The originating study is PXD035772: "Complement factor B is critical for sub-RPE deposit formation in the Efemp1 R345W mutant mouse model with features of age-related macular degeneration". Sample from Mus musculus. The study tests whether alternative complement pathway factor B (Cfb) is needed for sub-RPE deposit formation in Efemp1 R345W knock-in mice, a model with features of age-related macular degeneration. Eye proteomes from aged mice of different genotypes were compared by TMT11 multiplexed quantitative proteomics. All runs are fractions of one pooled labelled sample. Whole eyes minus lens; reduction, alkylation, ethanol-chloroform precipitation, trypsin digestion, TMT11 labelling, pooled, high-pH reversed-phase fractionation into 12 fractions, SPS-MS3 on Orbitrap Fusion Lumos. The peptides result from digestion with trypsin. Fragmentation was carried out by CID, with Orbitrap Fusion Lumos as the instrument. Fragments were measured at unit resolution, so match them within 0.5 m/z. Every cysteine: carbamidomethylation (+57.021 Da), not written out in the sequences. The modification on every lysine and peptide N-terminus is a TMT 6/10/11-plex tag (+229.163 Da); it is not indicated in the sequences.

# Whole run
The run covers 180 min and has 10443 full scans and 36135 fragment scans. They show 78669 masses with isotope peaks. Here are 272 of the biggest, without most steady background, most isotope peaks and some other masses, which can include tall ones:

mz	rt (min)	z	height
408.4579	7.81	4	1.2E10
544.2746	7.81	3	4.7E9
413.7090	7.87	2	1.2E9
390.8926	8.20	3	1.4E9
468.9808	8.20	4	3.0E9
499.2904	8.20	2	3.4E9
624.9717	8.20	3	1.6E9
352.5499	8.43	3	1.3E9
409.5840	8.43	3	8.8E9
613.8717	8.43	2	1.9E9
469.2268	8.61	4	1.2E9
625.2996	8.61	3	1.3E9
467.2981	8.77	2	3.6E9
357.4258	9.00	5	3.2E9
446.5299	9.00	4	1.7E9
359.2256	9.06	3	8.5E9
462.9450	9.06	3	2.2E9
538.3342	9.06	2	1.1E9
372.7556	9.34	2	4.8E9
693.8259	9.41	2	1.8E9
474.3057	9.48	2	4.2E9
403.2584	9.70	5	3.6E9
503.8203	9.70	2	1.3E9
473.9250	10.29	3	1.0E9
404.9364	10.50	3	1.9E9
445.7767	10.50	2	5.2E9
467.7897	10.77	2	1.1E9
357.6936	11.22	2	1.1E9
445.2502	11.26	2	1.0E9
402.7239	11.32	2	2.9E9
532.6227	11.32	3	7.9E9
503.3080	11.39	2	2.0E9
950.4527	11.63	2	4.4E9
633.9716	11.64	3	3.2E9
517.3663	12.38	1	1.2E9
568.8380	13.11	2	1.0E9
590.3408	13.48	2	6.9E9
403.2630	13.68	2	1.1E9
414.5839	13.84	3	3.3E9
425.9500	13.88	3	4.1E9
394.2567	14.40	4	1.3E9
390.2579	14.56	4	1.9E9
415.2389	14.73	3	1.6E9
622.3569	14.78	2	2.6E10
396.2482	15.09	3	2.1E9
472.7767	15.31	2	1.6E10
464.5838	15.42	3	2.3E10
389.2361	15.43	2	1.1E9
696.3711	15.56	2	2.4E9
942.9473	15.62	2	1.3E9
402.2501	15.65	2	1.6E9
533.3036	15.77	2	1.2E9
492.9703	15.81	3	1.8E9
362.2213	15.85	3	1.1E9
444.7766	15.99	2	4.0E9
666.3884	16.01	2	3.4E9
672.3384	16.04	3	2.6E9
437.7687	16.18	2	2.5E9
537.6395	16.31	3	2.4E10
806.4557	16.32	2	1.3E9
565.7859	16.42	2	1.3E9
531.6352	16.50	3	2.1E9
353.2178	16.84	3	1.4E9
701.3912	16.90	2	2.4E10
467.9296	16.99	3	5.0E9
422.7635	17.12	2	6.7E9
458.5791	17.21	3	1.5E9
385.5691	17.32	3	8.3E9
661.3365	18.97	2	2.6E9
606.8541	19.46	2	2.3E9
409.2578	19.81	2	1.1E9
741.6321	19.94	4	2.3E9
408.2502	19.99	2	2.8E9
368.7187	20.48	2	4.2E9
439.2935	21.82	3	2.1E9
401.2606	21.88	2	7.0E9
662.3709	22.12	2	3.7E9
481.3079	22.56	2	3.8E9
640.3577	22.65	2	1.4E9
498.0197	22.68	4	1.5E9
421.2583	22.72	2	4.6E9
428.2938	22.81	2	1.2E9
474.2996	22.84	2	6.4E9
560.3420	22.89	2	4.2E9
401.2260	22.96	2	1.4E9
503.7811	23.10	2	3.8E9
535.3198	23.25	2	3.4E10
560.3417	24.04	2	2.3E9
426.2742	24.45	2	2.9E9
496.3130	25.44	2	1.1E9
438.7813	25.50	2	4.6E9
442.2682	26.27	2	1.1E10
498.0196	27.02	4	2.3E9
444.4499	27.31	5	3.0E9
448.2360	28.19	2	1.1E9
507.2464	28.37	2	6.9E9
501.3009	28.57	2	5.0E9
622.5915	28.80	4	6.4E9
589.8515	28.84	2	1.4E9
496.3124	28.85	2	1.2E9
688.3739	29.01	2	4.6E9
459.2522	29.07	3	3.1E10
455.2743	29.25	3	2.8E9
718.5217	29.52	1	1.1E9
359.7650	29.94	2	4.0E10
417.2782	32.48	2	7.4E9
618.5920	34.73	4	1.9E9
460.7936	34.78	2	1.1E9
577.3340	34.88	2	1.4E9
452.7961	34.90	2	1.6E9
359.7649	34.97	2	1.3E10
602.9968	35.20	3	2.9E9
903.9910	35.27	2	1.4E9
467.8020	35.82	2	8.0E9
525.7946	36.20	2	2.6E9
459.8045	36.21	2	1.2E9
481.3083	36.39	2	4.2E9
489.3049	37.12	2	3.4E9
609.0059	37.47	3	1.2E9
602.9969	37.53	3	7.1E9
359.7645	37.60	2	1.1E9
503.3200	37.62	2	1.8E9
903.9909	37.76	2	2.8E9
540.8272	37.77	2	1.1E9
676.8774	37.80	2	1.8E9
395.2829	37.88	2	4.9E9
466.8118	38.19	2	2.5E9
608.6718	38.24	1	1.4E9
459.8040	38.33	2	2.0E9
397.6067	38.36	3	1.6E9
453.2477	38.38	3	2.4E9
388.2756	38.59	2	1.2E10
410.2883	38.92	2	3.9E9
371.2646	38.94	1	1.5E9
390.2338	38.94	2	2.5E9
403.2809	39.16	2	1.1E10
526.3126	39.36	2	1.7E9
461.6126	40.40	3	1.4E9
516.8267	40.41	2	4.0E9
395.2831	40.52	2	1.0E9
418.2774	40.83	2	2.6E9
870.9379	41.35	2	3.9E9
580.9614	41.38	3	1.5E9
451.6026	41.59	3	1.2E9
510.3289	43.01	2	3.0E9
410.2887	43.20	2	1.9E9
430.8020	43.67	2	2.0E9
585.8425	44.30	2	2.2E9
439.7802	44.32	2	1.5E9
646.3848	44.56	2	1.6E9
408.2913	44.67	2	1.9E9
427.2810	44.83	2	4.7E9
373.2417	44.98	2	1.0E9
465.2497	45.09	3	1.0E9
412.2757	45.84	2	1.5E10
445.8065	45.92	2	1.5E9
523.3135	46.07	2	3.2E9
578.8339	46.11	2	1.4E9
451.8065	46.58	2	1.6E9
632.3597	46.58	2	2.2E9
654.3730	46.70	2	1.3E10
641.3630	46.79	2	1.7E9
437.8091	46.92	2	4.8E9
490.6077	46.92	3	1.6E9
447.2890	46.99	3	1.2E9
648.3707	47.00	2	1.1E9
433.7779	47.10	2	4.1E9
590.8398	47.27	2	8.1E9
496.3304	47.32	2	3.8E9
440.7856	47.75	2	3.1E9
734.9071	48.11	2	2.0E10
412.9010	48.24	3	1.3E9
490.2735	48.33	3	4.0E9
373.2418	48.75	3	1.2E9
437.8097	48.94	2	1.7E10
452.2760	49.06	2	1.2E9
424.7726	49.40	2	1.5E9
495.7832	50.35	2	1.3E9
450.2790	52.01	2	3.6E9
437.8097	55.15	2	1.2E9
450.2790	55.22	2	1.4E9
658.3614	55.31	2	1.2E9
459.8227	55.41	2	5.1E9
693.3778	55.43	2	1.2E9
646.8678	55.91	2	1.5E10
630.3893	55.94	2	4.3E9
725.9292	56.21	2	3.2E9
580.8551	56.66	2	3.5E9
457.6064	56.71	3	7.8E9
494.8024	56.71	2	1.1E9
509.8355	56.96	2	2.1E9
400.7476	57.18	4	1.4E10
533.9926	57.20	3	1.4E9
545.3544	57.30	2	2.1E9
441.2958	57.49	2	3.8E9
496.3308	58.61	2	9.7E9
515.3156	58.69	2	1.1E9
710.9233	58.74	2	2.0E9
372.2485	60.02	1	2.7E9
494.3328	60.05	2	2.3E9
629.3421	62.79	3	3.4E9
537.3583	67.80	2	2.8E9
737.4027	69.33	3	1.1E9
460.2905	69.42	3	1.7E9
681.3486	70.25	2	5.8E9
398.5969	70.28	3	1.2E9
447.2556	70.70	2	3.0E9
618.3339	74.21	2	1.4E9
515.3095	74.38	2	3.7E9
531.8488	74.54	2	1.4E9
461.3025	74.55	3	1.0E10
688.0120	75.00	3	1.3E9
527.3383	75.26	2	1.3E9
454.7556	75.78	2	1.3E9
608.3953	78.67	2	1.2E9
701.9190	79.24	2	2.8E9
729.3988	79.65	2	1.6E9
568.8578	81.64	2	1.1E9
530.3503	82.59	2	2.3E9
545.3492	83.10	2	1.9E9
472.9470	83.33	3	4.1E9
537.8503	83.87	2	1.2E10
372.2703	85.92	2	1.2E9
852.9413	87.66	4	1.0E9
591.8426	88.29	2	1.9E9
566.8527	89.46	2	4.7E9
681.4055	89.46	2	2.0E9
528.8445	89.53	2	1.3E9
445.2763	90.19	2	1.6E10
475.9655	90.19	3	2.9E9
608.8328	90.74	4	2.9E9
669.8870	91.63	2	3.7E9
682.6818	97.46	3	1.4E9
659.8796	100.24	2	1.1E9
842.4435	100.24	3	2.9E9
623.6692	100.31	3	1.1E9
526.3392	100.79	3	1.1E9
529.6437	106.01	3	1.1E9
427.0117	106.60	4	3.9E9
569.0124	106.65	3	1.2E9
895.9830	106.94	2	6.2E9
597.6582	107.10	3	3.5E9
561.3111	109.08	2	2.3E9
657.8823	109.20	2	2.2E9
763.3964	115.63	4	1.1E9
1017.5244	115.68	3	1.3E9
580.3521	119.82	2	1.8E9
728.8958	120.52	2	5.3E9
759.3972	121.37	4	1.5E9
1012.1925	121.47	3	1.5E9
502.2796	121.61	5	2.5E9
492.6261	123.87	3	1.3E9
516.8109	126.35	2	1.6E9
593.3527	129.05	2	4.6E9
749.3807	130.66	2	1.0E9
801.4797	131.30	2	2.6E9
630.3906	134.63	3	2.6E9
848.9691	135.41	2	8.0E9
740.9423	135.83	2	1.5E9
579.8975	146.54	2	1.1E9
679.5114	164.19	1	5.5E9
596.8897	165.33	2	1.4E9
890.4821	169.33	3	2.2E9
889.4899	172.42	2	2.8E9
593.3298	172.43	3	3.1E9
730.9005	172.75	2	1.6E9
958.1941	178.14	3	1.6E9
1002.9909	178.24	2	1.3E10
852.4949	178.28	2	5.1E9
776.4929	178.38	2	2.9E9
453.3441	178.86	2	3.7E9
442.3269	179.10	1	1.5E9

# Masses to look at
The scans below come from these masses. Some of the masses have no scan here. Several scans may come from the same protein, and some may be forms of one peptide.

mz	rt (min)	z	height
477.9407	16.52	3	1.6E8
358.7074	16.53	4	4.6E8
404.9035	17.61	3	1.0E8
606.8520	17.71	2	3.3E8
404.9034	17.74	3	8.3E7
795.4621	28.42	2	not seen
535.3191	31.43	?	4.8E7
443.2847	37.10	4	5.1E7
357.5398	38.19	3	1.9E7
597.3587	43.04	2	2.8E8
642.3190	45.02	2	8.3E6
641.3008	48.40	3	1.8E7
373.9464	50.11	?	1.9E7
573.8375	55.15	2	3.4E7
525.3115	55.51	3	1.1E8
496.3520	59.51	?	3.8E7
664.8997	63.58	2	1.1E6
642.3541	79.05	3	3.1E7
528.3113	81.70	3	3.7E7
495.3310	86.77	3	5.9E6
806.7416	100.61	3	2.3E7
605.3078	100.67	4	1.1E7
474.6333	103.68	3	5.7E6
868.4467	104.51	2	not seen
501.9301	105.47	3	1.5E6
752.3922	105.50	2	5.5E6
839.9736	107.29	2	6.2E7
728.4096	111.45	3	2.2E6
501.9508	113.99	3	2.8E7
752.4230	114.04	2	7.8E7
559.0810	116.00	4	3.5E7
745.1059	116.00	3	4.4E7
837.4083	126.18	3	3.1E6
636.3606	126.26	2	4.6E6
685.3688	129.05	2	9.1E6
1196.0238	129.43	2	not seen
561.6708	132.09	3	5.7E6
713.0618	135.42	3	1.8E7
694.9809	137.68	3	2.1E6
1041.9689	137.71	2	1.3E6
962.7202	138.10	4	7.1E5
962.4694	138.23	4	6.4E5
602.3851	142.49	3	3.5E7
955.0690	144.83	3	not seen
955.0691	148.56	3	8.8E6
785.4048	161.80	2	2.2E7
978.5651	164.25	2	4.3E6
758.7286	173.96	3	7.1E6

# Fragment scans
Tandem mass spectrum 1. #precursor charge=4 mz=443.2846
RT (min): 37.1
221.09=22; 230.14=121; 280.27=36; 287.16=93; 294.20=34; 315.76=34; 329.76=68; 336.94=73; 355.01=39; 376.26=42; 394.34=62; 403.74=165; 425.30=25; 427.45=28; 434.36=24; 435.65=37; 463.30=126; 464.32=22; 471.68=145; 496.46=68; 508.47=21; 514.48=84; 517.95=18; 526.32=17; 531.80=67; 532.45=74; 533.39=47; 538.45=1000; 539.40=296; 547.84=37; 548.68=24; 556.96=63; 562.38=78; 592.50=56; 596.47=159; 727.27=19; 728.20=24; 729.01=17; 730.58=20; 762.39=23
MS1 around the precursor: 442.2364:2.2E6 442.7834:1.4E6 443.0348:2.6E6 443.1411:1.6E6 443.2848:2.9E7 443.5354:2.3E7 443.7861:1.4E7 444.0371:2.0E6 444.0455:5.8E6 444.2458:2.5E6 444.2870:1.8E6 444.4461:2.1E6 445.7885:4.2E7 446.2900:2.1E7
Leading candidate: KAPPRAEVSK (99%)
Source protein: Titin (Ttn, A2ASS6)
Matched peaks: 376.26 y1, 403.74 b7^3+, 463.30 y2, 464.32 y2 isotope, 508.47 y7^2+, 556.96 y8^2+, 562.38 y3, 592.50 y9^2+, 762.39 y5

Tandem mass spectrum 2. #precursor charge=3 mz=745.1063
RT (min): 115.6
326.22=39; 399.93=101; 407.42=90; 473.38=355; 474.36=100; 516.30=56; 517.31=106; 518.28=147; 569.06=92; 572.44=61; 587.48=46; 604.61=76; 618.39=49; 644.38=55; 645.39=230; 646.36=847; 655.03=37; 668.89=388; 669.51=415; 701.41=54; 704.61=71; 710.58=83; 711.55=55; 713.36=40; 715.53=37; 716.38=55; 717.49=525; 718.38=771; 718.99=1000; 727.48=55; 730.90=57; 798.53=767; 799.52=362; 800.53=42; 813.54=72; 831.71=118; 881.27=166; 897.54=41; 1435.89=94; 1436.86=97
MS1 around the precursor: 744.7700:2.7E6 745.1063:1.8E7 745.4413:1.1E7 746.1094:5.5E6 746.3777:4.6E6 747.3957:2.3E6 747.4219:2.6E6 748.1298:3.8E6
Leading candidate: KPEPPEAEVPEVPK (99%)
Source protein: Titin (Ttn, A2ASS6)
Matched peaks: 399.93 y5^2+, 407.42 b3^2+, 473.38 y2, 474.36 y2 isotope, 569.06 b6^2+, 572.44 y3, 587.48 b1, 604.61 b7^2+, 668.89 b8^2+, 701.41 y4, 718.38 b9^2+, 798.53 y5, 799.52 y5 isotope, 813.54 b3, 831.71 b11^2+, 881.27 b12^2+, 897.54 y6, 1435.89 b9, 1436.86 b9 isotope

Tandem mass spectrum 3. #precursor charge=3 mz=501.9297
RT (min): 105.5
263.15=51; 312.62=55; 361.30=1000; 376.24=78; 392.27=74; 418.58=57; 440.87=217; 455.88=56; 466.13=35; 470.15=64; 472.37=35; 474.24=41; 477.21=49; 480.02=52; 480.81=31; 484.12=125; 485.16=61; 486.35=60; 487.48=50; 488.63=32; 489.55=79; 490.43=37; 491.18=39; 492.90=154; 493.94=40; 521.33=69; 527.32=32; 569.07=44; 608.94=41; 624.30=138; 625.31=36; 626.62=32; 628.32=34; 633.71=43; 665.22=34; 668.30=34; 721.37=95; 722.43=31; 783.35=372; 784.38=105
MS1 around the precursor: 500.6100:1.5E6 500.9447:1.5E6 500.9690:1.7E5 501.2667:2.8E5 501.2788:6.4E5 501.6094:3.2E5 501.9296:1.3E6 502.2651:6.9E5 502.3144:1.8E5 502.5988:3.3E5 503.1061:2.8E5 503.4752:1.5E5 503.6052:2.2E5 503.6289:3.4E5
Leading candidate: YQFDPPGPPTR (99%)
Source protein: Titin (Ttn, A2ASS6)
Matched peaks: 312.62 y6^2+, 361.30 y7^2+, 440.87 b5^2+, 470.15 y4, 521.33 b2, 527.32 y5, 624.30 y6, 625.31 y6 isotope, 668.30 b3, 721.37 y7, 722.43 y7 isotope, 783.35 b4, 784.38 b4 isotope

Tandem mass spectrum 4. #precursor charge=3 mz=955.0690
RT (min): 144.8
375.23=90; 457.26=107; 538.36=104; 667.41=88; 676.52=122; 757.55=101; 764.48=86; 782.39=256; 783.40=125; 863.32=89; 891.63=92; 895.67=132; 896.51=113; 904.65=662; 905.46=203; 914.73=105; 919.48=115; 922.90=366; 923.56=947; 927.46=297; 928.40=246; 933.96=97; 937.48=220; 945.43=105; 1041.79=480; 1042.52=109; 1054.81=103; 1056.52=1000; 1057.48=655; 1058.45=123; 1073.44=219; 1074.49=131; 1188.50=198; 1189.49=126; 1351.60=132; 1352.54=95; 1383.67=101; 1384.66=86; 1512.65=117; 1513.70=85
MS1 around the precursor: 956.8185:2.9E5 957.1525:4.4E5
Leading candidate: EFEEYEPTEEYDQYDEYAER (99%)
Source protein: Titin (Ttn, A2ASS6)
Matched peaks: 375.23 y3, 538.36 y4, 667.41 y5, 676.52 y10^2+, 764.48 b4, 782.39 y6, 783.40 y6 isotope, 904.65 y14^2+, 927.46 b5, 945.43 y7, 1041.79 b14^2+, 1056.52 b6, 1057.48 b6 isotope, 1073.44 y8, 1074.49 y8 isotope, 1188.50 y9, 1189.49 y9 isotope, 1351.60 y10, 1352.54 y10 isotope, 1383.67 b9, 1384.66 b9 isotope, 1512.65 b10, 1513.70 b10 isotope

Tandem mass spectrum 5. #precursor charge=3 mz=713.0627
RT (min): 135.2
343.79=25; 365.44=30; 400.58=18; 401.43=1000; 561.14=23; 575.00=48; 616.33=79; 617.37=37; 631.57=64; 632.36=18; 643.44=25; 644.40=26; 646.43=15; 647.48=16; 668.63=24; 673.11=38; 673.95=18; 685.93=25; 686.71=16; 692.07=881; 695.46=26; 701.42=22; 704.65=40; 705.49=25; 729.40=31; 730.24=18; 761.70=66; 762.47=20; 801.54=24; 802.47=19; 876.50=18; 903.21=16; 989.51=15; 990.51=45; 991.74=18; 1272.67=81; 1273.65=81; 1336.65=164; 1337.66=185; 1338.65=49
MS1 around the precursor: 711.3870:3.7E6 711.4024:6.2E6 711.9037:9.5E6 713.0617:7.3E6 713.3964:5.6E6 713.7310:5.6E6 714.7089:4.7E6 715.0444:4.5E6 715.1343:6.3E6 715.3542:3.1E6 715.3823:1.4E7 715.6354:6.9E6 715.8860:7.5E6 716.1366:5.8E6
Leading candidate: KVDPSYLM[+15.9949]LPGESAR (99%)
Source protein: Titin (Ttn, A2ASS6)
Matched peaks: 343.79 b2^2+, 365.44 y7^2+, 401.43 b3^2+, 575.00 b6^2+, 616.33 y6, 617.37 y6 isotope, 631.57 b7^2+, 729.40 y7, 730.24 y7 isotope, 761.70 b9^2+, 801.54 b3, 876.50 y8, 989.51 y9, 1336.65 y12

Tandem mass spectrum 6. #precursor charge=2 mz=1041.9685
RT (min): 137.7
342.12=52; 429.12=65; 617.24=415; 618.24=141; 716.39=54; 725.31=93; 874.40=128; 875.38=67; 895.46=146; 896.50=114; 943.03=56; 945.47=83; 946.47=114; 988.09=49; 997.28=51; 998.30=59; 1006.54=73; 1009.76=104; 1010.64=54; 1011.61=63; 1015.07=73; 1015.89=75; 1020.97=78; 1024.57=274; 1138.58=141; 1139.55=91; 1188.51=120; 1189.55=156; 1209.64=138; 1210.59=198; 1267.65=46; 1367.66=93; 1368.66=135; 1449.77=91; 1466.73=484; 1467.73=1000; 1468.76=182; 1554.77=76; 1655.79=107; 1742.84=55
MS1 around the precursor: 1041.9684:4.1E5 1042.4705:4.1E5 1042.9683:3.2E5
Leading candidate: FTCSAVNEAGTVSTSCY (99%)
Source protein: Titin (Ttn, A2ASS6)
Matched peaks: 342.12 y2, 429.12 y3, 617.24 y5, 618.24 y5 isotope, 716.39 y6, 725.31 b4, 874.40 y8, 875.38 y8 isotope, 895.46 b6, 945.47 y9, 1138.58 b8, 1139.55 b8 isotope, 1188.51 y11, 1209.64 b9, 1367.66 b11, 1449.77 b12-NH3, 1466.73 b12

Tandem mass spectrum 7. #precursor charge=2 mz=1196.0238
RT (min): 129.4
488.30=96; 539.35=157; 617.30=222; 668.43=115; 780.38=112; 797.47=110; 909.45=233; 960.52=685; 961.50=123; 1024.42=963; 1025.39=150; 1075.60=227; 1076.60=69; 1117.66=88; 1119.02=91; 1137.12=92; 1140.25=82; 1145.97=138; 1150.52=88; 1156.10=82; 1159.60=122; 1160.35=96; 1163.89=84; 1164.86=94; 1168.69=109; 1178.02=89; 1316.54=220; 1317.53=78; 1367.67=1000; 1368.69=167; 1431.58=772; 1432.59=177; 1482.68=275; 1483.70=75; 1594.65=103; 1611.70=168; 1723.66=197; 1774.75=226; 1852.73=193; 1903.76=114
Leading candidate: EEEYEDYEDYEEYK (99%)
Source protein: Titin (Ttn, A2ASS6)
Matched peaks: 488.30 b2, 539.35 y2, 617.30 b3, 668.43 y3, 780.38 b4, 797.47 y4, 909.45 b5, 960.52 y5, 961.50 y5 isotope, 1024.42 b6, 1025.39 b6 isotope, 1075.60 y6, 1076.60 y6 isotope, 1316.54 b8, 1317.53 b8 isotope, 1367.67 y8, 1368.69 y8 isotope, 1431.58 b9, 1432.59 b9 isotope, 1482.68 y9, 1483.70 y9 isotope, 1594.65 b10, 1611.70 y10, 1723.66 b11, 1774.75 y11, 1852.73 b12, 1903.76 y12

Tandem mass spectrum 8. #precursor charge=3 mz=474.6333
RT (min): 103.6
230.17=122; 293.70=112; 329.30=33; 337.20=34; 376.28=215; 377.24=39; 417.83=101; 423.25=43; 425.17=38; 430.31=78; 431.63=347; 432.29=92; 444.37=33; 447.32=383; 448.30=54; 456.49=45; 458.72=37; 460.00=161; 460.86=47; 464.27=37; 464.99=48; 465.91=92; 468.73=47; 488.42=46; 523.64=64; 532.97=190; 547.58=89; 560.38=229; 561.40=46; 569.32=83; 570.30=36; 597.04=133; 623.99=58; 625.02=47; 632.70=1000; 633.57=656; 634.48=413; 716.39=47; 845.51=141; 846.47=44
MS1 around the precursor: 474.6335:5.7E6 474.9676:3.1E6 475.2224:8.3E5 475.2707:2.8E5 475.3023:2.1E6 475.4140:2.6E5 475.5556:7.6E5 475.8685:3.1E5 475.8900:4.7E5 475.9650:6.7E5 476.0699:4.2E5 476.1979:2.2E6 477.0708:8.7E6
Leading candidate: VTRFEIAK (99%)
Source protein: Titin (Ttn, A2ASS6)
Matched peaks: 293.70 b3^2+, 329.30 b1, 376.28 y1, 377.24 y1 isotope, 431.63 b5^2+, 447.32 y2, 448.30 y2 isotope, 547.58 y7^2+, 560.38 y3, 561.40 y3 isotope, 569.32 b3-NH3, 570.30 b3-NH3 isotope, 716.39 b4-NH3, 845.51 b5-NH3, 846.47 b5-NH3 isotope

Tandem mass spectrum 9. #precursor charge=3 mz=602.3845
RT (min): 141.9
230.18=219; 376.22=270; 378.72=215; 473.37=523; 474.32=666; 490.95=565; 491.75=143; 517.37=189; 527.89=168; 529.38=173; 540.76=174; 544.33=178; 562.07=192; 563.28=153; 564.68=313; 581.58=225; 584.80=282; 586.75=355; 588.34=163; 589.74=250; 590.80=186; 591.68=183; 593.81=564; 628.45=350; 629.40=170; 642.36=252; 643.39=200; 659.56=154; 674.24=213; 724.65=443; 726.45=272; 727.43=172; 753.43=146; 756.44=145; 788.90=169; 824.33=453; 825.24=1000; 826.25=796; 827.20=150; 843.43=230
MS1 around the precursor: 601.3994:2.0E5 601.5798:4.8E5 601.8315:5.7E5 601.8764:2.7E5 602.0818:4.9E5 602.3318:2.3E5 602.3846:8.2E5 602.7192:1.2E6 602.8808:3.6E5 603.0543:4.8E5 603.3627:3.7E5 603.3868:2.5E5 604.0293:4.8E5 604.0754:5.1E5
Leading candidate: EVAVPVRVPGVPK (99%)
Source protein: Titin (Ttn, A2ASS6)
Matched peaks: 376.22 y1, 473.37 y2, 490.95 b7^2+, 529.38 b3, 540.76 y8^2+ or b8^2+, 589.74 y9^2+, 628.45 b4, 726.45 y5, 824.33 b6

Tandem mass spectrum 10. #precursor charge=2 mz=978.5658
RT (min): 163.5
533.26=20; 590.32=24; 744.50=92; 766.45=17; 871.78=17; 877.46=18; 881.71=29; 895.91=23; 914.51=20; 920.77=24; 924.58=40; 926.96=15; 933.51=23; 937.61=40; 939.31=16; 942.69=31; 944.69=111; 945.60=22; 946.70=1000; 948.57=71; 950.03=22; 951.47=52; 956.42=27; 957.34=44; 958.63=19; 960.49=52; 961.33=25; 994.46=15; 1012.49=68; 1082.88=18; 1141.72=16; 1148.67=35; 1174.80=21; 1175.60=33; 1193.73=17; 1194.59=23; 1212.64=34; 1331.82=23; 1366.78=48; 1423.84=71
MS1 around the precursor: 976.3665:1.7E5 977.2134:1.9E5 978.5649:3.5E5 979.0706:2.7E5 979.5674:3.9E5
Leading candidate: M[+15.9949]GVGPPLDSIPTVAK (90%)
Source protein: Titin (Ttn, A2ASS6)
Matched peaks: 533.26 b3, 590.32 b4, 744.50 y5, 766.45 b6-H2O, 944.69 y7, 945.60 y7 isotope, 1012.49 b8, 1194.59 b10-H2O, 1212.64 b10, 1366.78 y11, 1423.84 y12

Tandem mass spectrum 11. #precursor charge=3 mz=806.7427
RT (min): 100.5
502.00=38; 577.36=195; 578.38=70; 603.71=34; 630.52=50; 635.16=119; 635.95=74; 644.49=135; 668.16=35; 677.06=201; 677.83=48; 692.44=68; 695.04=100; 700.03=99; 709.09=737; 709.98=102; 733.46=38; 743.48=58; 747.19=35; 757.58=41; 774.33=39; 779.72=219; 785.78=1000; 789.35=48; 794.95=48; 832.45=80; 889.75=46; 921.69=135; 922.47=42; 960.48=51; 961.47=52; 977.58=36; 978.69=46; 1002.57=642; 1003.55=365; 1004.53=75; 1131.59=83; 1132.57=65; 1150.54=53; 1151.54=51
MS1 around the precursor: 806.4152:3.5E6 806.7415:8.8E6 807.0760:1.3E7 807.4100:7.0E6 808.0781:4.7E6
Leading candidate: DQM[+15.9949]LVQW[+3.9949]HEPVNDGGSK (90%)
Source protein: Titin (Ttn, A2ASS6)
Matched peaks: 502.00 y8^2+, 577.36 y4, 578.38 y4 isotope, 644.49 b8^2+, 692.44 y5, 700.03 b9-H2O^2+, 709.09 b9^2+, 733.46 b4, 757.58 b10^2+, 789.35 y6-NH3, 832.45 b5, 921.69 b13^2+, 960.48 b6, 978.69 b15^2+, 1002.57 y8, 1003.55 y8 isotope, 1131.59 y9, 1150.54 b7

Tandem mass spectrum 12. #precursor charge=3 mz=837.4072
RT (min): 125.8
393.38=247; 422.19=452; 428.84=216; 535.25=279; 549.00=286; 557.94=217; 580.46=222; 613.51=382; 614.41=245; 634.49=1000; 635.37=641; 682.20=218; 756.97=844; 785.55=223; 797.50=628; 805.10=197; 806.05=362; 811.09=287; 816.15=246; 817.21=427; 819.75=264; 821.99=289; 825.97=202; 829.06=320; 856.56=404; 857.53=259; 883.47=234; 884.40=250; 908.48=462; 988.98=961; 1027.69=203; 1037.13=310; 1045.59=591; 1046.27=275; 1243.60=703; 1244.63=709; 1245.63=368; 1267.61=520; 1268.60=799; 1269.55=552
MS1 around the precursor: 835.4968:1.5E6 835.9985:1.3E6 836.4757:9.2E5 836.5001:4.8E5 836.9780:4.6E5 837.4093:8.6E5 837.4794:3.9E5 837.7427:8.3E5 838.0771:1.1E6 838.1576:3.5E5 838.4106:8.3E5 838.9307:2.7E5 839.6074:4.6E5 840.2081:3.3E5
Leading candidate: VTAVNAAGNSEPSEASNFISCR (90%)
Source protein: Titin (Ttn, A2ASS6)
Matched peaks: 393.38 b6^2+, 422.19 y3, 428.84 b7^2+, 535.25 y4, 557.94 b10^2+, 613.51 b11-H2O^2+, 634.49 y11^2+, 682.20 y5, 785.55 b6, 856.56 b7, 857.53 b7 isotope, 883.47 y7, 1027.69 b9, 1243.60 b11, 1267.61 y11

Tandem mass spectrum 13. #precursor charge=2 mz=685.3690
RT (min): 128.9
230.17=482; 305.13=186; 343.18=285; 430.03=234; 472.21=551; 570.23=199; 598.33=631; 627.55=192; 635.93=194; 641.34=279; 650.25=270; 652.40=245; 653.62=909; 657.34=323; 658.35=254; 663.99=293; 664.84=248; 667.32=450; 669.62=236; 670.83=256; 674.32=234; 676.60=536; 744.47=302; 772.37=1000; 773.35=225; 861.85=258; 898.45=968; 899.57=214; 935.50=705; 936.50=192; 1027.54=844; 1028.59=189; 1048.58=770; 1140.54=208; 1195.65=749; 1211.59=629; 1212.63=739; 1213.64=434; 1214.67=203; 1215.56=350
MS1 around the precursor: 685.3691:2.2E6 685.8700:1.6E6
Leading candidate: IEGNEYIFR (50%) or LEGNEYIFR (50%)
The sequence fits with Ile and with Leu.
Source protein: Titin (Ttn, A2ASS6)
Matched peaks for the first candidate: 305.13 y2-NH3, 343.18 b1, 472.21 b2, 598.33 y4, 676.60 precursor-H2O^2+, 772.37 b5, 773.35 b5 isotope, 898.45 y7, 899.57 y7 isotope, 935.50 b6, 936.50 b6 isotope, 1027.54 y8, 1028.59 y8 isotope, 1048.58 b7, 1195.65 b8

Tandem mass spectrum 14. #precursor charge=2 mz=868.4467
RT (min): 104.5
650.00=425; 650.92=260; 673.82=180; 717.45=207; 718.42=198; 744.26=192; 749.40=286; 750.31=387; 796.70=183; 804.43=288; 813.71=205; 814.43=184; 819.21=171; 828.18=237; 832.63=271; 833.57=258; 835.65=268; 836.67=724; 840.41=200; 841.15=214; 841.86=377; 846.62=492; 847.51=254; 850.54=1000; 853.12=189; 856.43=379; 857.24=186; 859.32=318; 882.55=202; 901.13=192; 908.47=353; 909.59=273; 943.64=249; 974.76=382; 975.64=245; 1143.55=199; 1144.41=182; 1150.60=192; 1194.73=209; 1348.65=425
Leading candidate: SAPTYMPTPEAVSR (60%)
Source protein: Titin (Ttn, A2ASS6), if the peptide is right
Matched peaks: 749.40 b5, 856.43 y8, 857.24 y8 isotope, 859.32 precursor-H2O^2+, 1150.60 y10, 1348.65 y12

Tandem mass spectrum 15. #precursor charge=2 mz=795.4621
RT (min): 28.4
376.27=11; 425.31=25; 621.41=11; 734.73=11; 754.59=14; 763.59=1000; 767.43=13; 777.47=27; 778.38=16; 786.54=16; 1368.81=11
Leading candidate: KYTM[+15.9949]SEK (60%)
Source protein: Titin (Ttn, A2ASS6), if the peptide is right
Matched peaks: 376.27 y1

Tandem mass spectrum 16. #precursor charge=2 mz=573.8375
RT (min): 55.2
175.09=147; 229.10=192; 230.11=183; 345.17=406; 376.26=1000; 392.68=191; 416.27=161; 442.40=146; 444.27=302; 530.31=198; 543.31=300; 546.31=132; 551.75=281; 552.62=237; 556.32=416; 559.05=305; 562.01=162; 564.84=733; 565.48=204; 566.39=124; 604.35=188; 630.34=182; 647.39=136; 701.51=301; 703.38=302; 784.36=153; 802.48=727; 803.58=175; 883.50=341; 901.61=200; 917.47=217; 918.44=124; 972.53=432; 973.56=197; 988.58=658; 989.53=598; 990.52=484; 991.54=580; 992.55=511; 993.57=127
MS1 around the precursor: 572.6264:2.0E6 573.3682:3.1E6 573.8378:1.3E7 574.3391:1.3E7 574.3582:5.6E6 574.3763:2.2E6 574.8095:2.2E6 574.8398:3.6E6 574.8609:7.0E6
Leading candidate: DVVSATVAR (99%)
Source protein: Titin (Ttn, A2ASS6)
Matched peaks: 175.09 y1, 229.10 y2-NH3, 345.17 y3 or b1, 392.68 y8-H2O^2+, 416.27 a2, 444.27 b2, 543.31 b3, 564.84 precursor-H2O^2+, 604.35 y6, 630.34 b4, 701.51 b5, 703.38 y7, 784.36 b6-H2O, 802.48 y8, 803.58 y8 isotope, 883.50 b7-H2O, 901.61 b7, 972.53 b8, 973.56 b8 isotope

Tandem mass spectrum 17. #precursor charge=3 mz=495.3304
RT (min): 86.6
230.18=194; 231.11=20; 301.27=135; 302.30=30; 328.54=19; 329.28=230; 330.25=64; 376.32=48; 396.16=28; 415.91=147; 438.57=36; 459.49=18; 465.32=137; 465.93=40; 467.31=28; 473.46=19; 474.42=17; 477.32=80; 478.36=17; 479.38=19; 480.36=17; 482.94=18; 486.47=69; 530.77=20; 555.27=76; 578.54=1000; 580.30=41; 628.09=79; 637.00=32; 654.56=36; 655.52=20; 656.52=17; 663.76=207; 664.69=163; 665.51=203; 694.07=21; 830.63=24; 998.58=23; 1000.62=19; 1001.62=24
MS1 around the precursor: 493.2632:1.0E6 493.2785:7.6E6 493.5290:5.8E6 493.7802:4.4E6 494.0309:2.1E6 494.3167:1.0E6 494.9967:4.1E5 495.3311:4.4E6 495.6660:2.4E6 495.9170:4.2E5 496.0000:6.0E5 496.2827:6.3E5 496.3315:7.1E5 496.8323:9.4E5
Leading candidate: VPEVPKK (90%)
Source protein: Titin (Ttn, A2ASS6)
Matched peaks: 301.27 a1, 329.28 b1, 376.32 y1, 415.91 y3^2+, 465.32 y4^2+, 555.27 b3, 578.54 y6^2+, 654.56 b4, 655.52 b4 isotope, 830.63 y3

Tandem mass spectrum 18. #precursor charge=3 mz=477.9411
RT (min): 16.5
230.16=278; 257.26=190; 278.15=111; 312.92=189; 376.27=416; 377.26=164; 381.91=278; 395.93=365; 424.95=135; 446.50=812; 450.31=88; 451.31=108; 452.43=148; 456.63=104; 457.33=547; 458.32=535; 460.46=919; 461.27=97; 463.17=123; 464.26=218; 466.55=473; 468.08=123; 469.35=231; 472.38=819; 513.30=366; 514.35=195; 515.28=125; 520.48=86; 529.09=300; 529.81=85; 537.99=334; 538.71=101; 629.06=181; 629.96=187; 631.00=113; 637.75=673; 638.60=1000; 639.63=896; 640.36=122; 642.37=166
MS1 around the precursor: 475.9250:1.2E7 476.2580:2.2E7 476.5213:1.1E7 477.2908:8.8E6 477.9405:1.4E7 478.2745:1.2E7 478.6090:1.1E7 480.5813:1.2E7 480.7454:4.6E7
Leading candidate: RFQEEHK (95%)
Source protein: Titin (Ttn, A2ASS6)
Matched peaks: 376.27 y1, 395.93 b4^2+, 450.31 y5^2+, 460.46 b5^2+, 513.30 y2, 529.09 b6^2+, 642.37 y3

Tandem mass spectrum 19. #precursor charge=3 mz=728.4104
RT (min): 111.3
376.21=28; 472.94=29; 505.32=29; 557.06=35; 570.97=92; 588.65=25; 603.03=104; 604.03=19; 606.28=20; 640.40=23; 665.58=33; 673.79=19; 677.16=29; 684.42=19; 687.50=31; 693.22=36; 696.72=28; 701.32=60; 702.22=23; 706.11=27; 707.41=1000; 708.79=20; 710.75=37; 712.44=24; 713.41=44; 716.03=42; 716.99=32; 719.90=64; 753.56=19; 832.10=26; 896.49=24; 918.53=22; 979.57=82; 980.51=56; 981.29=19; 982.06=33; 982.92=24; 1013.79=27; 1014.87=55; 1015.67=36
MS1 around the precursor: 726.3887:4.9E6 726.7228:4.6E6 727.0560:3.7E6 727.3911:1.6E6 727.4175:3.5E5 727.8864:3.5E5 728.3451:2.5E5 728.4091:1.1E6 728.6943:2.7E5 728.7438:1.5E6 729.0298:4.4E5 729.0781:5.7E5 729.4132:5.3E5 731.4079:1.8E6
Leading candidate: CNM[+15.9949]KPVPELTYK (90%)
Source protein: Titin (Ttn, A2ASS6)
Matched peaks: 376.21 y1, 603.03 b6^2+, 640.40 y3, 716.03 b8^2+, 753.56 y4, 979.57 y6, 980.51 y6 isotope

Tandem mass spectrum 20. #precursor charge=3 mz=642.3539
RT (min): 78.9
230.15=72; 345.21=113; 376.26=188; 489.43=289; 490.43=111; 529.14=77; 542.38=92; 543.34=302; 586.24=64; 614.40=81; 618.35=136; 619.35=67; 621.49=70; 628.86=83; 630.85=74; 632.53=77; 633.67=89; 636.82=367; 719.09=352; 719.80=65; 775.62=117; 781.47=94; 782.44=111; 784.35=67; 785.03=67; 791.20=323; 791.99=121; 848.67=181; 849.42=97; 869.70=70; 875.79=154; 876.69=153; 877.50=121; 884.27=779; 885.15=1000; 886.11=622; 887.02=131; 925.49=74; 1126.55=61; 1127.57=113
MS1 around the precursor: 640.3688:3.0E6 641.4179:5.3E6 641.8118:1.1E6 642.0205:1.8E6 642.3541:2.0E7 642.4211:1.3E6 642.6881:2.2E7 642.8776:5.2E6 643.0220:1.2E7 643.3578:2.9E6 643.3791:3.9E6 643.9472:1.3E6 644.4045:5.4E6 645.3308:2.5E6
Leading candidate: DANRLNSGSYELK (99%)
Source protein: Titin (Ttn, A2ASS6)
Matched peaks: 345.21 b1, 376.26 y1, 489.43 y2, 490.43 y2 isotope, 529.14 b8^2+, 618.35 y3, 619.35 y3 isotope, 719.09 b11^2+, 775.62 b12^2+, 781.47 y4, 791.20 y12^2+, 925.49 y6, 1127.57 b9-NH3

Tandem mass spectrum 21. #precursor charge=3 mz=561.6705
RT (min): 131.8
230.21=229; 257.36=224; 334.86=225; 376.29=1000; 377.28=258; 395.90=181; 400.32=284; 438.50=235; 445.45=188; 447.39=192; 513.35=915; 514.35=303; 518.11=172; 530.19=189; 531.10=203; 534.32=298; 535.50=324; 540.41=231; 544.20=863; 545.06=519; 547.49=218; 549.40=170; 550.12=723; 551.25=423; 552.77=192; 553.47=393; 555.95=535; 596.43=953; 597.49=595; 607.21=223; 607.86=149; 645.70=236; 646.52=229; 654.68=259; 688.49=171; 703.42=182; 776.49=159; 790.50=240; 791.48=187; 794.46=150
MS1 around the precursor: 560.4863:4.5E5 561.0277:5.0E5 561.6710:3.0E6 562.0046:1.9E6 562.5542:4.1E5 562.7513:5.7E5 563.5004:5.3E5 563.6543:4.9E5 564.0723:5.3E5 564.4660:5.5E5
Leading candidate: AVPVPTVSW[+3.9949]HK (90%)
Source protein: Titin (Ttn, A2ASS6)
Matched peaks: 257.36 y2^2+, 376.29 y1, 377.28 y1 isotope, 395.90 y4^2+, 400.32 b2, 438.50 b7-H2O^2+, 445.45 y5^2+, 447.39 b7^2+, 513.35 y2, 514.35 y2 isotope, 544.20 y7^2+, 555.95 precursor-H2O^3+, 596.43 b4, 654.68 b10^2+, 703.42 y3, 776.49 b6-H2O, 790.50 y4, 794.46 b6

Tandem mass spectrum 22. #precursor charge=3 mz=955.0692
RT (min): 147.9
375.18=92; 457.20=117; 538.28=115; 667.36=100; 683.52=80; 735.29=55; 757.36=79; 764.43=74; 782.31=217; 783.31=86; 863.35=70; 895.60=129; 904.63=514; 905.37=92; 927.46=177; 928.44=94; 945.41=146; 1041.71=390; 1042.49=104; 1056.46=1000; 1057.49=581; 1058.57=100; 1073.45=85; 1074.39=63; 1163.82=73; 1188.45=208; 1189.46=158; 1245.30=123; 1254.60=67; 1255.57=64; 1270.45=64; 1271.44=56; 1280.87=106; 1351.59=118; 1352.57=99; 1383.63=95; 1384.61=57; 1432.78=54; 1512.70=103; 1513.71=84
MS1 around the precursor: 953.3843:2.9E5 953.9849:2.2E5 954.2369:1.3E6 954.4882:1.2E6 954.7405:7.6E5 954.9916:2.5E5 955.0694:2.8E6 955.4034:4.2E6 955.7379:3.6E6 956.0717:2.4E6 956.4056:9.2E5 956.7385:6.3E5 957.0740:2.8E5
The same precursor as scan 4, but 3 min later. The peaks in common include that scan's y4, y5, y6, y7, y8, y9, y10 and y14^2+.
Leading candidate: EFEEYEPTEEYDQYDEYAER (99%)
Source protein: Titin (Ttn, A2ASS6)
Matched peaks: 375.18 y3, 538.28 y4, 667.36 y5, 782.31 y6, 783.31 y6 isotope, 895.60 y14-H2O^2+ or b12^2+, 904.63 y14^2+, 927.46 b5, 928.44 b5 isotope, 945.41 y7, 1041.71 b14^2+, 1056.46 b6, 1057.49 b6 isotope, 1073.45 y8, 1074.39 y8 isotope, 1163.82 b16^2+, 1188.45 y9, 1189.46 y9 isotope, 1245.30 b17^2+, 1254.60 b8, 1255.57 b8 isotope, 1280.87 b18^2+, 1351.59 y10, 1352.57 y10 isotope, 1383.63 b9, 1384.61 b9 isotope, 1512.70 b10, 1513.71 b10 isotope

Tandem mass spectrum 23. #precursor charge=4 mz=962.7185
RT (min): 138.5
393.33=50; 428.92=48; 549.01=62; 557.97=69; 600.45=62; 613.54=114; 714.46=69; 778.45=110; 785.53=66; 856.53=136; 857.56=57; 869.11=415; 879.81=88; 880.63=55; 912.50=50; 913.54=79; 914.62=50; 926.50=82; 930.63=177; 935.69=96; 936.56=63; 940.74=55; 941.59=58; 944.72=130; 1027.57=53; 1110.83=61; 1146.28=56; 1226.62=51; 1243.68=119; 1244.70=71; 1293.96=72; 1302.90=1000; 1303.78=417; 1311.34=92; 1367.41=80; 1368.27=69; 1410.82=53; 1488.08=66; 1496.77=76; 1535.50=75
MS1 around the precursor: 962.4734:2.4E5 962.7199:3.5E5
Leading candidate: VTAVNAAGNSEPSEASNFISCREPSYTPGPPSAPR with an M+1 precursor (85%)
Source protein: Titin (Ttn, A2ASS6)
Matched peaks: 600.45 b4, 613.54 b11-H2O^2+ or y12^2+, 714.46 b5, 778.45 y8, 785.53 b6, 856.53 b7, 857.56 b7 isotope, 869.11 y24^3+, 879.81 y16^2+, 913.54 b8, 914.62 b8 isotope, 1027.57 b9, 1146.28 y21^2+, 1243.68 b11, 1244.70 b11 isotope, 1302.90 y24^2+, 1311.34 b23^2+, 1367.41 y25^2+, 1535.50 b27^2+

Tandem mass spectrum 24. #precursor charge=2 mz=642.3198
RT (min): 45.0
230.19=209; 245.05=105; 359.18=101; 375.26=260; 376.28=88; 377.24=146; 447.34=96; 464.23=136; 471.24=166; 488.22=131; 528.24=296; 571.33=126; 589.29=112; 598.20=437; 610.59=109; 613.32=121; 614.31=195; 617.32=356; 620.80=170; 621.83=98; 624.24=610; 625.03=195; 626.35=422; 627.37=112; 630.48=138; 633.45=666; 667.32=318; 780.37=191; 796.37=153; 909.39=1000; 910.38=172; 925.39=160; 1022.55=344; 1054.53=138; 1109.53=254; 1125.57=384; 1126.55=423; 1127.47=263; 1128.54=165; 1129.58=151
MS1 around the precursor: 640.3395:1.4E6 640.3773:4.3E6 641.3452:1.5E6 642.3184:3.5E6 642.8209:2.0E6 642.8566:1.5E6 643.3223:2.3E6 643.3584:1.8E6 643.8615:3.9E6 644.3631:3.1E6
Leading candidate: EEEYEISR (99%)
Source protein: Titin (Ttn, A2ASS6)
Matched peaks: 245.05 y2-NH3, 359.18 b1, 375.26 y3, 376.28 y3 isotope, 471.24 b2-NH3, 488.22 b2, 589.29 a3, 617.32 b3, 633.45 precursor-H2O^2+, 667.32 y5, 780.37 b4, 796.37 y6, 909.39 b5, 910.38 b5 isotope, 925.39 y7, 1022.55 b6, 1109.53 b7

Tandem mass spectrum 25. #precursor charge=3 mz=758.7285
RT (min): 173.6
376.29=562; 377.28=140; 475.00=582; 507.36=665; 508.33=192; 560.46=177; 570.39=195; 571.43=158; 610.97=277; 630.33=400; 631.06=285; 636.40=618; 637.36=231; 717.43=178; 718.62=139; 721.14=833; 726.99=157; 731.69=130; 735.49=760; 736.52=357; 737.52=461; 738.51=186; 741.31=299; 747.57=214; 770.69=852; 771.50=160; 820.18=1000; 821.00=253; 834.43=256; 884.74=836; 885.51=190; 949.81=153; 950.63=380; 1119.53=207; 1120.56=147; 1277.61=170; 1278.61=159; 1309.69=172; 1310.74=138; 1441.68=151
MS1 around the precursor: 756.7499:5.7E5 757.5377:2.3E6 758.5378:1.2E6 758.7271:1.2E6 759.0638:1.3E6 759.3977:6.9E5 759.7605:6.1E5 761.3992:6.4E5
Leading candidate: PVYDGGSDVTGYVVEMK (90%)
Source protein: Titin (Ttn, A2ASS6)
Matched peaks: 376.29 y1, 377.28 y1 isotope, 507.36 y2, 508.33 y2 isotope, 560.46 b9^2+, 610.97 b10^2+, 630.33 b11-H2O^2+, 636.40 y3, 637.36 y3 isotope, 717.43 y4-H2O, 721.14 b12^2+, 735.49 y4, 736.52 y4 isotope, 770.69 b13^2+, 820.18 b14^2+, 834.43 y5, 884.74 b15^2+, 949.81 b16^2+, 1119.53 b9, 1120.56 b9 isotope, 1277.61 b11, 1278.61 b11 isotope

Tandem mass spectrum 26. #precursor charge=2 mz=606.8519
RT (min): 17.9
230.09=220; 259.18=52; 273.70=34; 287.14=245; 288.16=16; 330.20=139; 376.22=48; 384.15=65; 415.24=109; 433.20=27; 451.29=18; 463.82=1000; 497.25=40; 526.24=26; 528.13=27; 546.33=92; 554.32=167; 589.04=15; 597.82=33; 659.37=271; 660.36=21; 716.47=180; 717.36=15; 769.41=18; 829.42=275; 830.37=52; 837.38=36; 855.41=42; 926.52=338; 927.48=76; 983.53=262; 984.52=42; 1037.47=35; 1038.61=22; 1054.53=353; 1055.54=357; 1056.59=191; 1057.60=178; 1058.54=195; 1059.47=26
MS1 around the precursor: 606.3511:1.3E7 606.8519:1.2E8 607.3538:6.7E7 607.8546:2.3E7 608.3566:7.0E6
Leading candidate: GPP[+15.9949]GP[+15.9949]P[+15.9949]GK (90%)
Source protein: Titin (Ttn, A2ASS6) (or a close relative)
Matched peaks: 259.18 a1, 287.14 b1, 330.20 y4^2+, 376.22 y1, 384.15 b2, 415.24 y2-H2O or y6^2+, 433.20 y2, 463.82 y7^2+, 497.25 b3, 526.24 a4, 546.33 y3, 554.32 b4, 597.82 precursor-H2O^2+, 659.37 y4, 660.36 y4 isotope, 716.47 y5, 717.36 y5 isotope, 829.42 y6, 830.37 y6 isotope, 837.38 b7, 926.52 y7, 927.48 y7 isotope

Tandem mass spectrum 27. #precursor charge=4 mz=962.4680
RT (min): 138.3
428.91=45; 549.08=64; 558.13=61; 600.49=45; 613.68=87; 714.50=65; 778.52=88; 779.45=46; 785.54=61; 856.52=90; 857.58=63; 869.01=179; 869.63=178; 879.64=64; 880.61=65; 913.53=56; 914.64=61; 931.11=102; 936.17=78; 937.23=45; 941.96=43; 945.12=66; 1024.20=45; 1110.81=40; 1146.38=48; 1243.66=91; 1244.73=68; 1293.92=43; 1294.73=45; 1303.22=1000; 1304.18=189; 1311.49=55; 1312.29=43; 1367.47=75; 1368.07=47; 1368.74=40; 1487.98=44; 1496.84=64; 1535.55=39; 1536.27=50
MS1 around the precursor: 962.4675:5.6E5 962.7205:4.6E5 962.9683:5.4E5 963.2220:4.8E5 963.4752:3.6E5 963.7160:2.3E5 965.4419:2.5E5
Relative to scan 12, this peptide measures about 1336.64 Da heavier. Shared peaks include scan 12's b6, b7 and b11.
Leading candidate: VTAVNAAGNSEPSEASNFISCREPSYTPGPPSAPR (90%)
Source protein: Titin (Ttn, A2ASS6)
Matched peaks: 600.49 b4, 613.68 y12^2+ or b11-H2O^2+, 714.50 b5, 778.52 y8, 779.45 y8 isotope, 785.54 b6, 856.52 b7, 857.58 b7 isotope, 869.01 y24^3+, 879.64 y9, 913.53 b8, 1146.38 y21^2+, 1243.66 b11, 1244.73 b11 isotope, 1367.47 y25^2+, 1535.55 b27^2+

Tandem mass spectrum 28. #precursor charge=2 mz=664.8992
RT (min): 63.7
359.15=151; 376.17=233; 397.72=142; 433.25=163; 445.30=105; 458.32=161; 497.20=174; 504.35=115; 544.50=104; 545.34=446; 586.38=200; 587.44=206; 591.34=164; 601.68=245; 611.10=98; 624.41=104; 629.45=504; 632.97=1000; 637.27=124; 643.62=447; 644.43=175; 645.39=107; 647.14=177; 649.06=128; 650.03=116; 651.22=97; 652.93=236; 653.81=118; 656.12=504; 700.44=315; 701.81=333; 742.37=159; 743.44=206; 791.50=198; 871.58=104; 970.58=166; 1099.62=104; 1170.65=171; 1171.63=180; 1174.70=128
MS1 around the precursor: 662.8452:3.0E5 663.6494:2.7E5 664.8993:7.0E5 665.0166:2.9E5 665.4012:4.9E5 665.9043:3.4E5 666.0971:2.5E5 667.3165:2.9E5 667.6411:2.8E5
Leading candidate: EVQNPVGK (99%)
Source protein: Titin (Ttn, A2ASS6)
Matched peaks: 359.15 b1, 376.17 y1, 433.25 y2, 458.32 b2, 586.38 b3, 629.45 y4, 656.12 precursor-H2O^2+, 700.44 b4, 743.44 y5, 871.58 y6, 970.58 y7

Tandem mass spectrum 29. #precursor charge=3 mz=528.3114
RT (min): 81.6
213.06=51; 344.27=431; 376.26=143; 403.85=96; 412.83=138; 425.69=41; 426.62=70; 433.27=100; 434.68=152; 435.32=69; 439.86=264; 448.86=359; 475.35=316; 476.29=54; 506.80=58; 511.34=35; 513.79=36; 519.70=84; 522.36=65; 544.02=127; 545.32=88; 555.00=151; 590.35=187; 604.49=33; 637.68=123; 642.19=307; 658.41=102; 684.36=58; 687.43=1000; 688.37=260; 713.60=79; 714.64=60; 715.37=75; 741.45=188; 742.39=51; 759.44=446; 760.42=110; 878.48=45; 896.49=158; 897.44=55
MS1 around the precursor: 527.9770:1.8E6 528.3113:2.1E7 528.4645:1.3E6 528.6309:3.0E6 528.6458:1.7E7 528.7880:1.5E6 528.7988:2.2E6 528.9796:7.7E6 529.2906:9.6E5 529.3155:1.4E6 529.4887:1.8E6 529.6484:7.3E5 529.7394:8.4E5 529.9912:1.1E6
Leading candidate: SVELTHPDVK (99%)
Source protein: Titin (Ttn, A2ASS6)
Matched peaks: 344.27 y4^2+, 376.26 y1, 403.85 y5-H2O^2+, 412.83 y5^2+, 439.86 b6-H2O^2+, 448.86 b6^2+, 475.35 y2, 476.29 y2 isotope, 519.70 y7^2+, 522.36 precursor-H2O^3+, 545.32 b3, 555.00 b8^2+, 590.35 y3, 604.49 b9^2+, 658.41 b4, 687.43 y4, 688.37 y4 isotope, 741.45 b5-H2O, 742.39 b5-H2O isotope, 759.44 b5, 760.42 b5 isotope, 878.48 b6-H2O, 896.49 b6, 897.44 b6 isotope

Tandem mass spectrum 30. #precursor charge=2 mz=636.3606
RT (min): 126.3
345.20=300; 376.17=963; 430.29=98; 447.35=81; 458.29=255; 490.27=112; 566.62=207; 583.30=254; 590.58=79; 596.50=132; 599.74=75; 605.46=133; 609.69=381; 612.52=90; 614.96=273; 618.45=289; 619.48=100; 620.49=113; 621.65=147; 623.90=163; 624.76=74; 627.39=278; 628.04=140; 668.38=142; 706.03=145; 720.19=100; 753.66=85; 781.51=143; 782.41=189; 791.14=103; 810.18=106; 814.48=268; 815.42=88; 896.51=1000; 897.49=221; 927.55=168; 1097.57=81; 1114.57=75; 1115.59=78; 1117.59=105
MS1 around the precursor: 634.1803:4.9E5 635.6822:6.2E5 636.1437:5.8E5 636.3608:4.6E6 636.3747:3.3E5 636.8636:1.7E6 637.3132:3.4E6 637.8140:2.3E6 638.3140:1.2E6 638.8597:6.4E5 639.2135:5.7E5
Leading candidate: DLPLIDGGSR (99%)
Source protein: Titin (Ttn, A2ASS6)
Matched peaks: 345.20 b1, 376.17 y4, 430.29 a2, 458.29 b2, 627.39 precursor-H2O^2+, 668.38 b4, 781.51 b5, 814.48 y8, 815.42 y8 isotope, 896.51 b6, 897.49 b6 isotope, 927.55 y9, 1097.57 b9

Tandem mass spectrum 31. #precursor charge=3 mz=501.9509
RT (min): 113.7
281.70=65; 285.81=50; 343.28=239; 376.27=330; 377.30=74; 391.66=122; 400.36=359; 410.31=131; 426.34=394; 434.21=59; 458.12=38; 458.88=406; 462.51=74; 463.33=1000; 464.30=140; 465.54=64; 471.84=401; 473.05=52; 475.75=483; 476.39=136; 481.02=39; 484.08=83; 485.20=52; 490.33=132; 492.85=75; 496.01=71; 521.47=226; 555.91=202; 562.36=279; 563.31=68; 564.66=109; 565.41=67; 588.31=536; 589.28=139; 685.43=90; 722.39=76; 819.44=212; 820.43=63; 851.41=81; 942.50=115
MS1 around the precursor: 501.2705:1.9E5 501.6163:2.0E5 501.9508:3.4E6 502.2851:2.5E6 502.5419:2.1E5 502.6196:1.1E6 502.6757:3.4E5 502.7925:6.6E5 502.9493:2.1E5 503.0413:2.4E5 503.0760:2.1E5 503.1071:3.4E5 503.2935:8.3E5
Leading candidate: FGPGPPCVSK (99%)
Source protein: Titin (Ttn, A2ASS6)
Matched peaks: 281.70 y3^2+, 343.28 b5^2+, 376.27 y1, 391.66 b6^2+, 410.31 y5^2+, 434.21 b2, 458.88 y6^2+, 463.33 y2, 464.30 y2 isotope, 471.84 b7^2+, 496.01 precursor-H2O^3+, 521.47 b8^2+, 555.91 b9-H2O^2+ or y9-NH3^2+, 562.36 y3, 563.31 y3 isotope, 564.66 b9^2+ or y9^2+, 588.31 b4, 589.28 b4 isotope, 685.43 b5, 722.39 y4, 819.44 y5, 820.43 y5 isotope, 942.50 b7

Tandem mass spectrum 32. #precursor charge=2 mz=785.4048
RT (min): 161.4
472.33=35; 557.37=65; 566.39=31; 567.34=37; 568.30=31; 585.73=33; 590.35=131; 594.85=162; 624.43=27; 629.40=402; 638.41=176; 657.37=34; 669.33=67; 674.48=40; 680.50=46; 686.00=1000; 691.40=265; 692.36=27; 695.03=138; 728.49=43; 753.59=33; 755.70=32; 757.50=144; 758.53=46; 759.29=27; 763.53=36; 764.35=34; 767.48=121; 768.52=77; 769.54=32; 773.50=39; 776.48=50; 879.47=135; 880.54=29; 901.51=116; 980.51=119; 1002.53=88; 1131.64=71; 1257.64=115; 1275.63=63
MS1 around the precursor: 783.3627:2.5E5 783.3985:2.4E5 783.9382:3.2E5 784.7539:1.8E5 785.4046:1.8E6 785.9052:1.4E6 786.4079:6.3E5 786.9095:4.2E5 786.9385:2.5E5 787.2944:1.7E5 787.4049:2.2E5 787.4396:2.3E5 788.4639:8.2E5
Leading candidate: CTVTPLTEGSLY (99%)
Source protein: Titin (Ttn, A2ASS6)
Matched peaks: 568.30 y5, 590.35 b3, 669.33 y6, 691.40 b4, 692.36 b4 isotope, 776.48 precursor-H2O^2+, 879.47 y8, 880.54 y8 isotope, 901.51 b6, 980.51 y9, 1002.53 b7, 1131.64 b8, 1257.64 b10-H2O, 1275.63 b10

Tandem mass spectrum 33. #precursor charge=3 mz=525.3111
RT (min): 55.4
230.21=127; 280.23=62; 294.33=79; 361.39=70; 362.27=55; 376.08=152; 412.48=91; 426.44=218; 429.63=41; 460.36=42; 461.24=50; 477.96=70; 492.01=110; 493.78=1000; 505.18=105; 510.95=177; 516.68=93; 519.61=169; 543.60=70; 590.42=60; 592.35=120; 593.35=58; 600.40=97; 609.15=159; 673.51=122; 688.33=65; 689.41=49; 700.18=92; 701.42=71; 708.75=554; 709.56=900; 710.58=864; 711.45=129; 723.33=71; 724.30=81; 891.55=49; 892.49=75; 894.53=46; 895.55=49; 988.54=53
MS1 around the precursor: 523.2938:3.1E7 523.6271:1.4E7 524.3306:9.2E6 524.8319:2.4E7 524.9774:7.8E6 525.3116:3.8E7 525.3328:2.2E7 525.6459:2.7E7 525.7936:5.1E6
Leading candidate: KYTMSEK (99%)
Source protein: Titin (Ttn, A2ASS6)
Matched peaks: 294.33 b1^2+, 376.08 y1, 412.48 y5^2+, 426.44 b3^2+, 492.01 b4^2+, 493.78 y6^2+, 505.18 y2, 519.61 precursor-H2O^3+, 592.35 y3, 593.35 y3 isotope, 723.33 y4

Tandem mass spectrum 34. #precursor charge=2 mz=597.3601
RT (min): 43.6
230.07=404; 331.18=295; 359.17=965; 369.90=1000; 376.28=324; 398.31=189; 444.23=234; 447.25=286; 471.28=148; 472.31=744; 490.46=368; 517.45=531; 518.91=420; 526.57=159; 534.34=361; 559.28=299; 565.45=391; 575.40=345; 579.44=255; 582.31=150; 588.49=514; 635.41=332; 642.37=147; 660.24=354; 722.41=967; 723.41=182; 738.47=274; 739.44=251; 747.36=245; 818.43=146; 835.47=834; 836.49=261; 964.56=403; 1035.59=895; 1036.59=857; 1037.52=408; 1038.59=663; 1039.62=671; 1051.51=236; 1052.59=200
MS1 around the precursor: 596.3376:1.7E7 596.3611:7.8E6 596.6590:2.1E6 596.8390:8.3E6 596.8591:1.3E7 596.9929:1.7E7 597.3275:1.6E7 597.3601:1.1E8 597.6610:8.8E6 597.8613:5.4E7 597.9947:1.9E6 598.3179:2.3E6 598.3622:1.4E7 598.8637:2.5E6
Leading candidate: EISTSAK (99%)
Source protein: Titin (Ttn, A2ASS6)
Matched peaks: 331.18 a1, 359.17 b1, 376.28 y1, 444.23 a2, 447.25 y2, 472.31 b2, 534.34 y3, 559.28 b3, 588.49 precursor-H2O^2+, 635.41 y4, 642.37 b4-H2O, 660.24 b4, 722.41 y5, 723.41 y5 isotope, 747.36 b5, 818.43 b6, 835.47 y6, 836.49 y6 isotope

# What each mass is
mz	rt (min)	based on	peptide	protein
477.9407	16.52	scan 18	RFQEEHK	Ttn
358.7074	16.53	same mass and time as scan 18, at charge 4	RFQEEHK	Ttn
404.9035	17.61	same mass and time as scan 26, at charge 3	GPP[+15.9949]GP[+15.9949]P[+15.9949]GK	Ttn (or a close relative)
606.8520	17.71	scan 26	GPP[+15.9949]GP[+15.9949]P[+15.9949]GK	Ttn (or a close relative)
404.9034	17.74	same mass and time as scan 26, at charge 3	GPP[+15.9949]GP[+15.9949]P[+15.9949]GK	Ttn (or a close relative)
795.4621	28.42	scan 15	KYTM[+15.9949]SEK (uncertain)	Ttn, if the peptide is right
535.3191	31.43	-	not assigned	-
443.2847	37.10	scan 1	KAPPRAEVSK	Ttn
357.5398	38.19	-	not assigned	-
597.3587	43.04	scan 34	EISTSAK	Ttn
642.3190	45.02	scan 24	EEEYEISR	Ttn
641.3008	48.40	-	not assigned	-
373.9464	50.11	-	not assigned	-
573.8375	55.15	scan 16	DVVSATVAR	Ttn
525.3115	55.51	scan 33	KYTMSEK	Ttn
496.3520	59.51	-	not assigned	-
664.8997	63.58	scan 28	EVQNPVGK	Ttn
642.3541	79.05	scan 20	DANRLNSGSYELK	Ttn
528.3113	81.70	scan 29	SVELTHPDVK	Ttn
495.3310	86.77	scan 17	VPEVPKK	Ttn
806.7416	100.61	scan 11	DQM[+15.9949]LVQW[+3.9949]HEPVNDGGSK	Ttn
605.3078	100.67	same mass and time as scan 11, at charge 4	DQM[+15.9949]LVQW[+3.9949]HEPVNDGGSK	Ttn
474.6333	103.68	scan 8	VTRFEIAK	Ttn
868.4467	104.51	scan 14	SAPTYMPTPEAVSR (uncertain)	Ttn, if the peptide is right
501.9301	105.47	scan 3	YQFDPPGPPTR	Ttn
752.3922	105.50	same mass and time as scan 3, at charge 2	YQFDPPGPPTR	Ttn
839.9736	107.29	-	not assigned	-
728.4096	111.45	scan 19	CNM[+15.9949]KPVPELTYK	Ttn
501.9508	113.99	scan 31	FGPGPPCVSK	Ttn
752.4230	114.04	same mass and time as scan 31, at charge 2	FGPGPPCVSK	Ttn
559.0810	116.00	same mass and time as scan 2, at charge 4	KPEPPEAEVPEVPK	Ttn
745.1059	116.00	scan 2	KPEPPEAEVPEVPK	Ttn
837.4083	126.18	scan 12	VTAVNAAGNSEPSEASNFISCR	Ttn
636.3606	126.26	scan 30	DLPLIDGGSR	Ttn
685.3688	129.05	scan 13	IEGNEYIFR (I or L uncertain)	Ttn
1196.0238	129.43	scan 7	EEEYEDYEDYEEYK	Ttn
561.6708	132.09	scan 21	AVPVPTVSW[+3.9949]HK	Ttn
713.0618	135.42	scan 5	KVDPSYLM[+15.9949]LPGESAR	Ttn
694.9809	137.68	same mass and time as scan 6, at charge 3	FTCSAVNEAGTVSTSCY	Ttn
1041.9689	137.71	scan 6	FTCSAVNEAGTVSTSCY	Ttn
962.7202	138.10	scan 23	VTAVNAAGNSEPSEASNFISCREPSYTPGPPSAPR with an M+1 precursor	Ttn
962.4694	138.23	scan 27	VTAVNAAGNSEPSEASNFISCREPSYTPGPPSAPR	Ttn
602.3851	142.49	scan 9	EVAVPVRVPGVPK	Ttn
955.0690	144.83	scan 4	EFEEYEPTEEYDQYDEYAER	Ttn
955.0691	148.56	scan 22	EFEEYEPTEEYDQYDEYAER	Ttn
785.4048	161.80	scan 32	CTVTPLTEGSLY	Ttn
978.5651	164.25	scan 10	M[+15.9949]GVGPPLDSIPTVAK	Ttn
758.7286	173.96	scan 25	PVYDGGSDVTGYVVEMK	Ttn

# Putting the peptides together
- Scans 1, 2, 3, 4, 5, 6, 7, 8, 9, 10, 11, 12, 13, 16, 17, 18, 19, 20, 21, 22, 23, 24, 25, 26, 27, 28, 29, 30, 31, 32, 33 and 34: 30 peptides of Titin (Ttn, A2ASS6). These scans cover residues 1016-1032, 2733-2742, 4630-4644, 5888-5894, 6164-6170, 8547-8554, 10332-10341, 10615-10648, 10762-10774, 10908-10914, 11342-11348, 12539-12552, 15130-15141, 15667-15677, 15931-15942, 16201-16211, 16672-16681, 19473-19487, 20150-20158, 22359-22366, 22678-22687, 25160-25168, 25766-25773, 26308-26324, 28723-28735, 28979-28995, 31104-31138 and 34037-34044 of its 35213 residues. 1 of the peptides could also come from a close relative. Scans 14 and 15 may belong here too.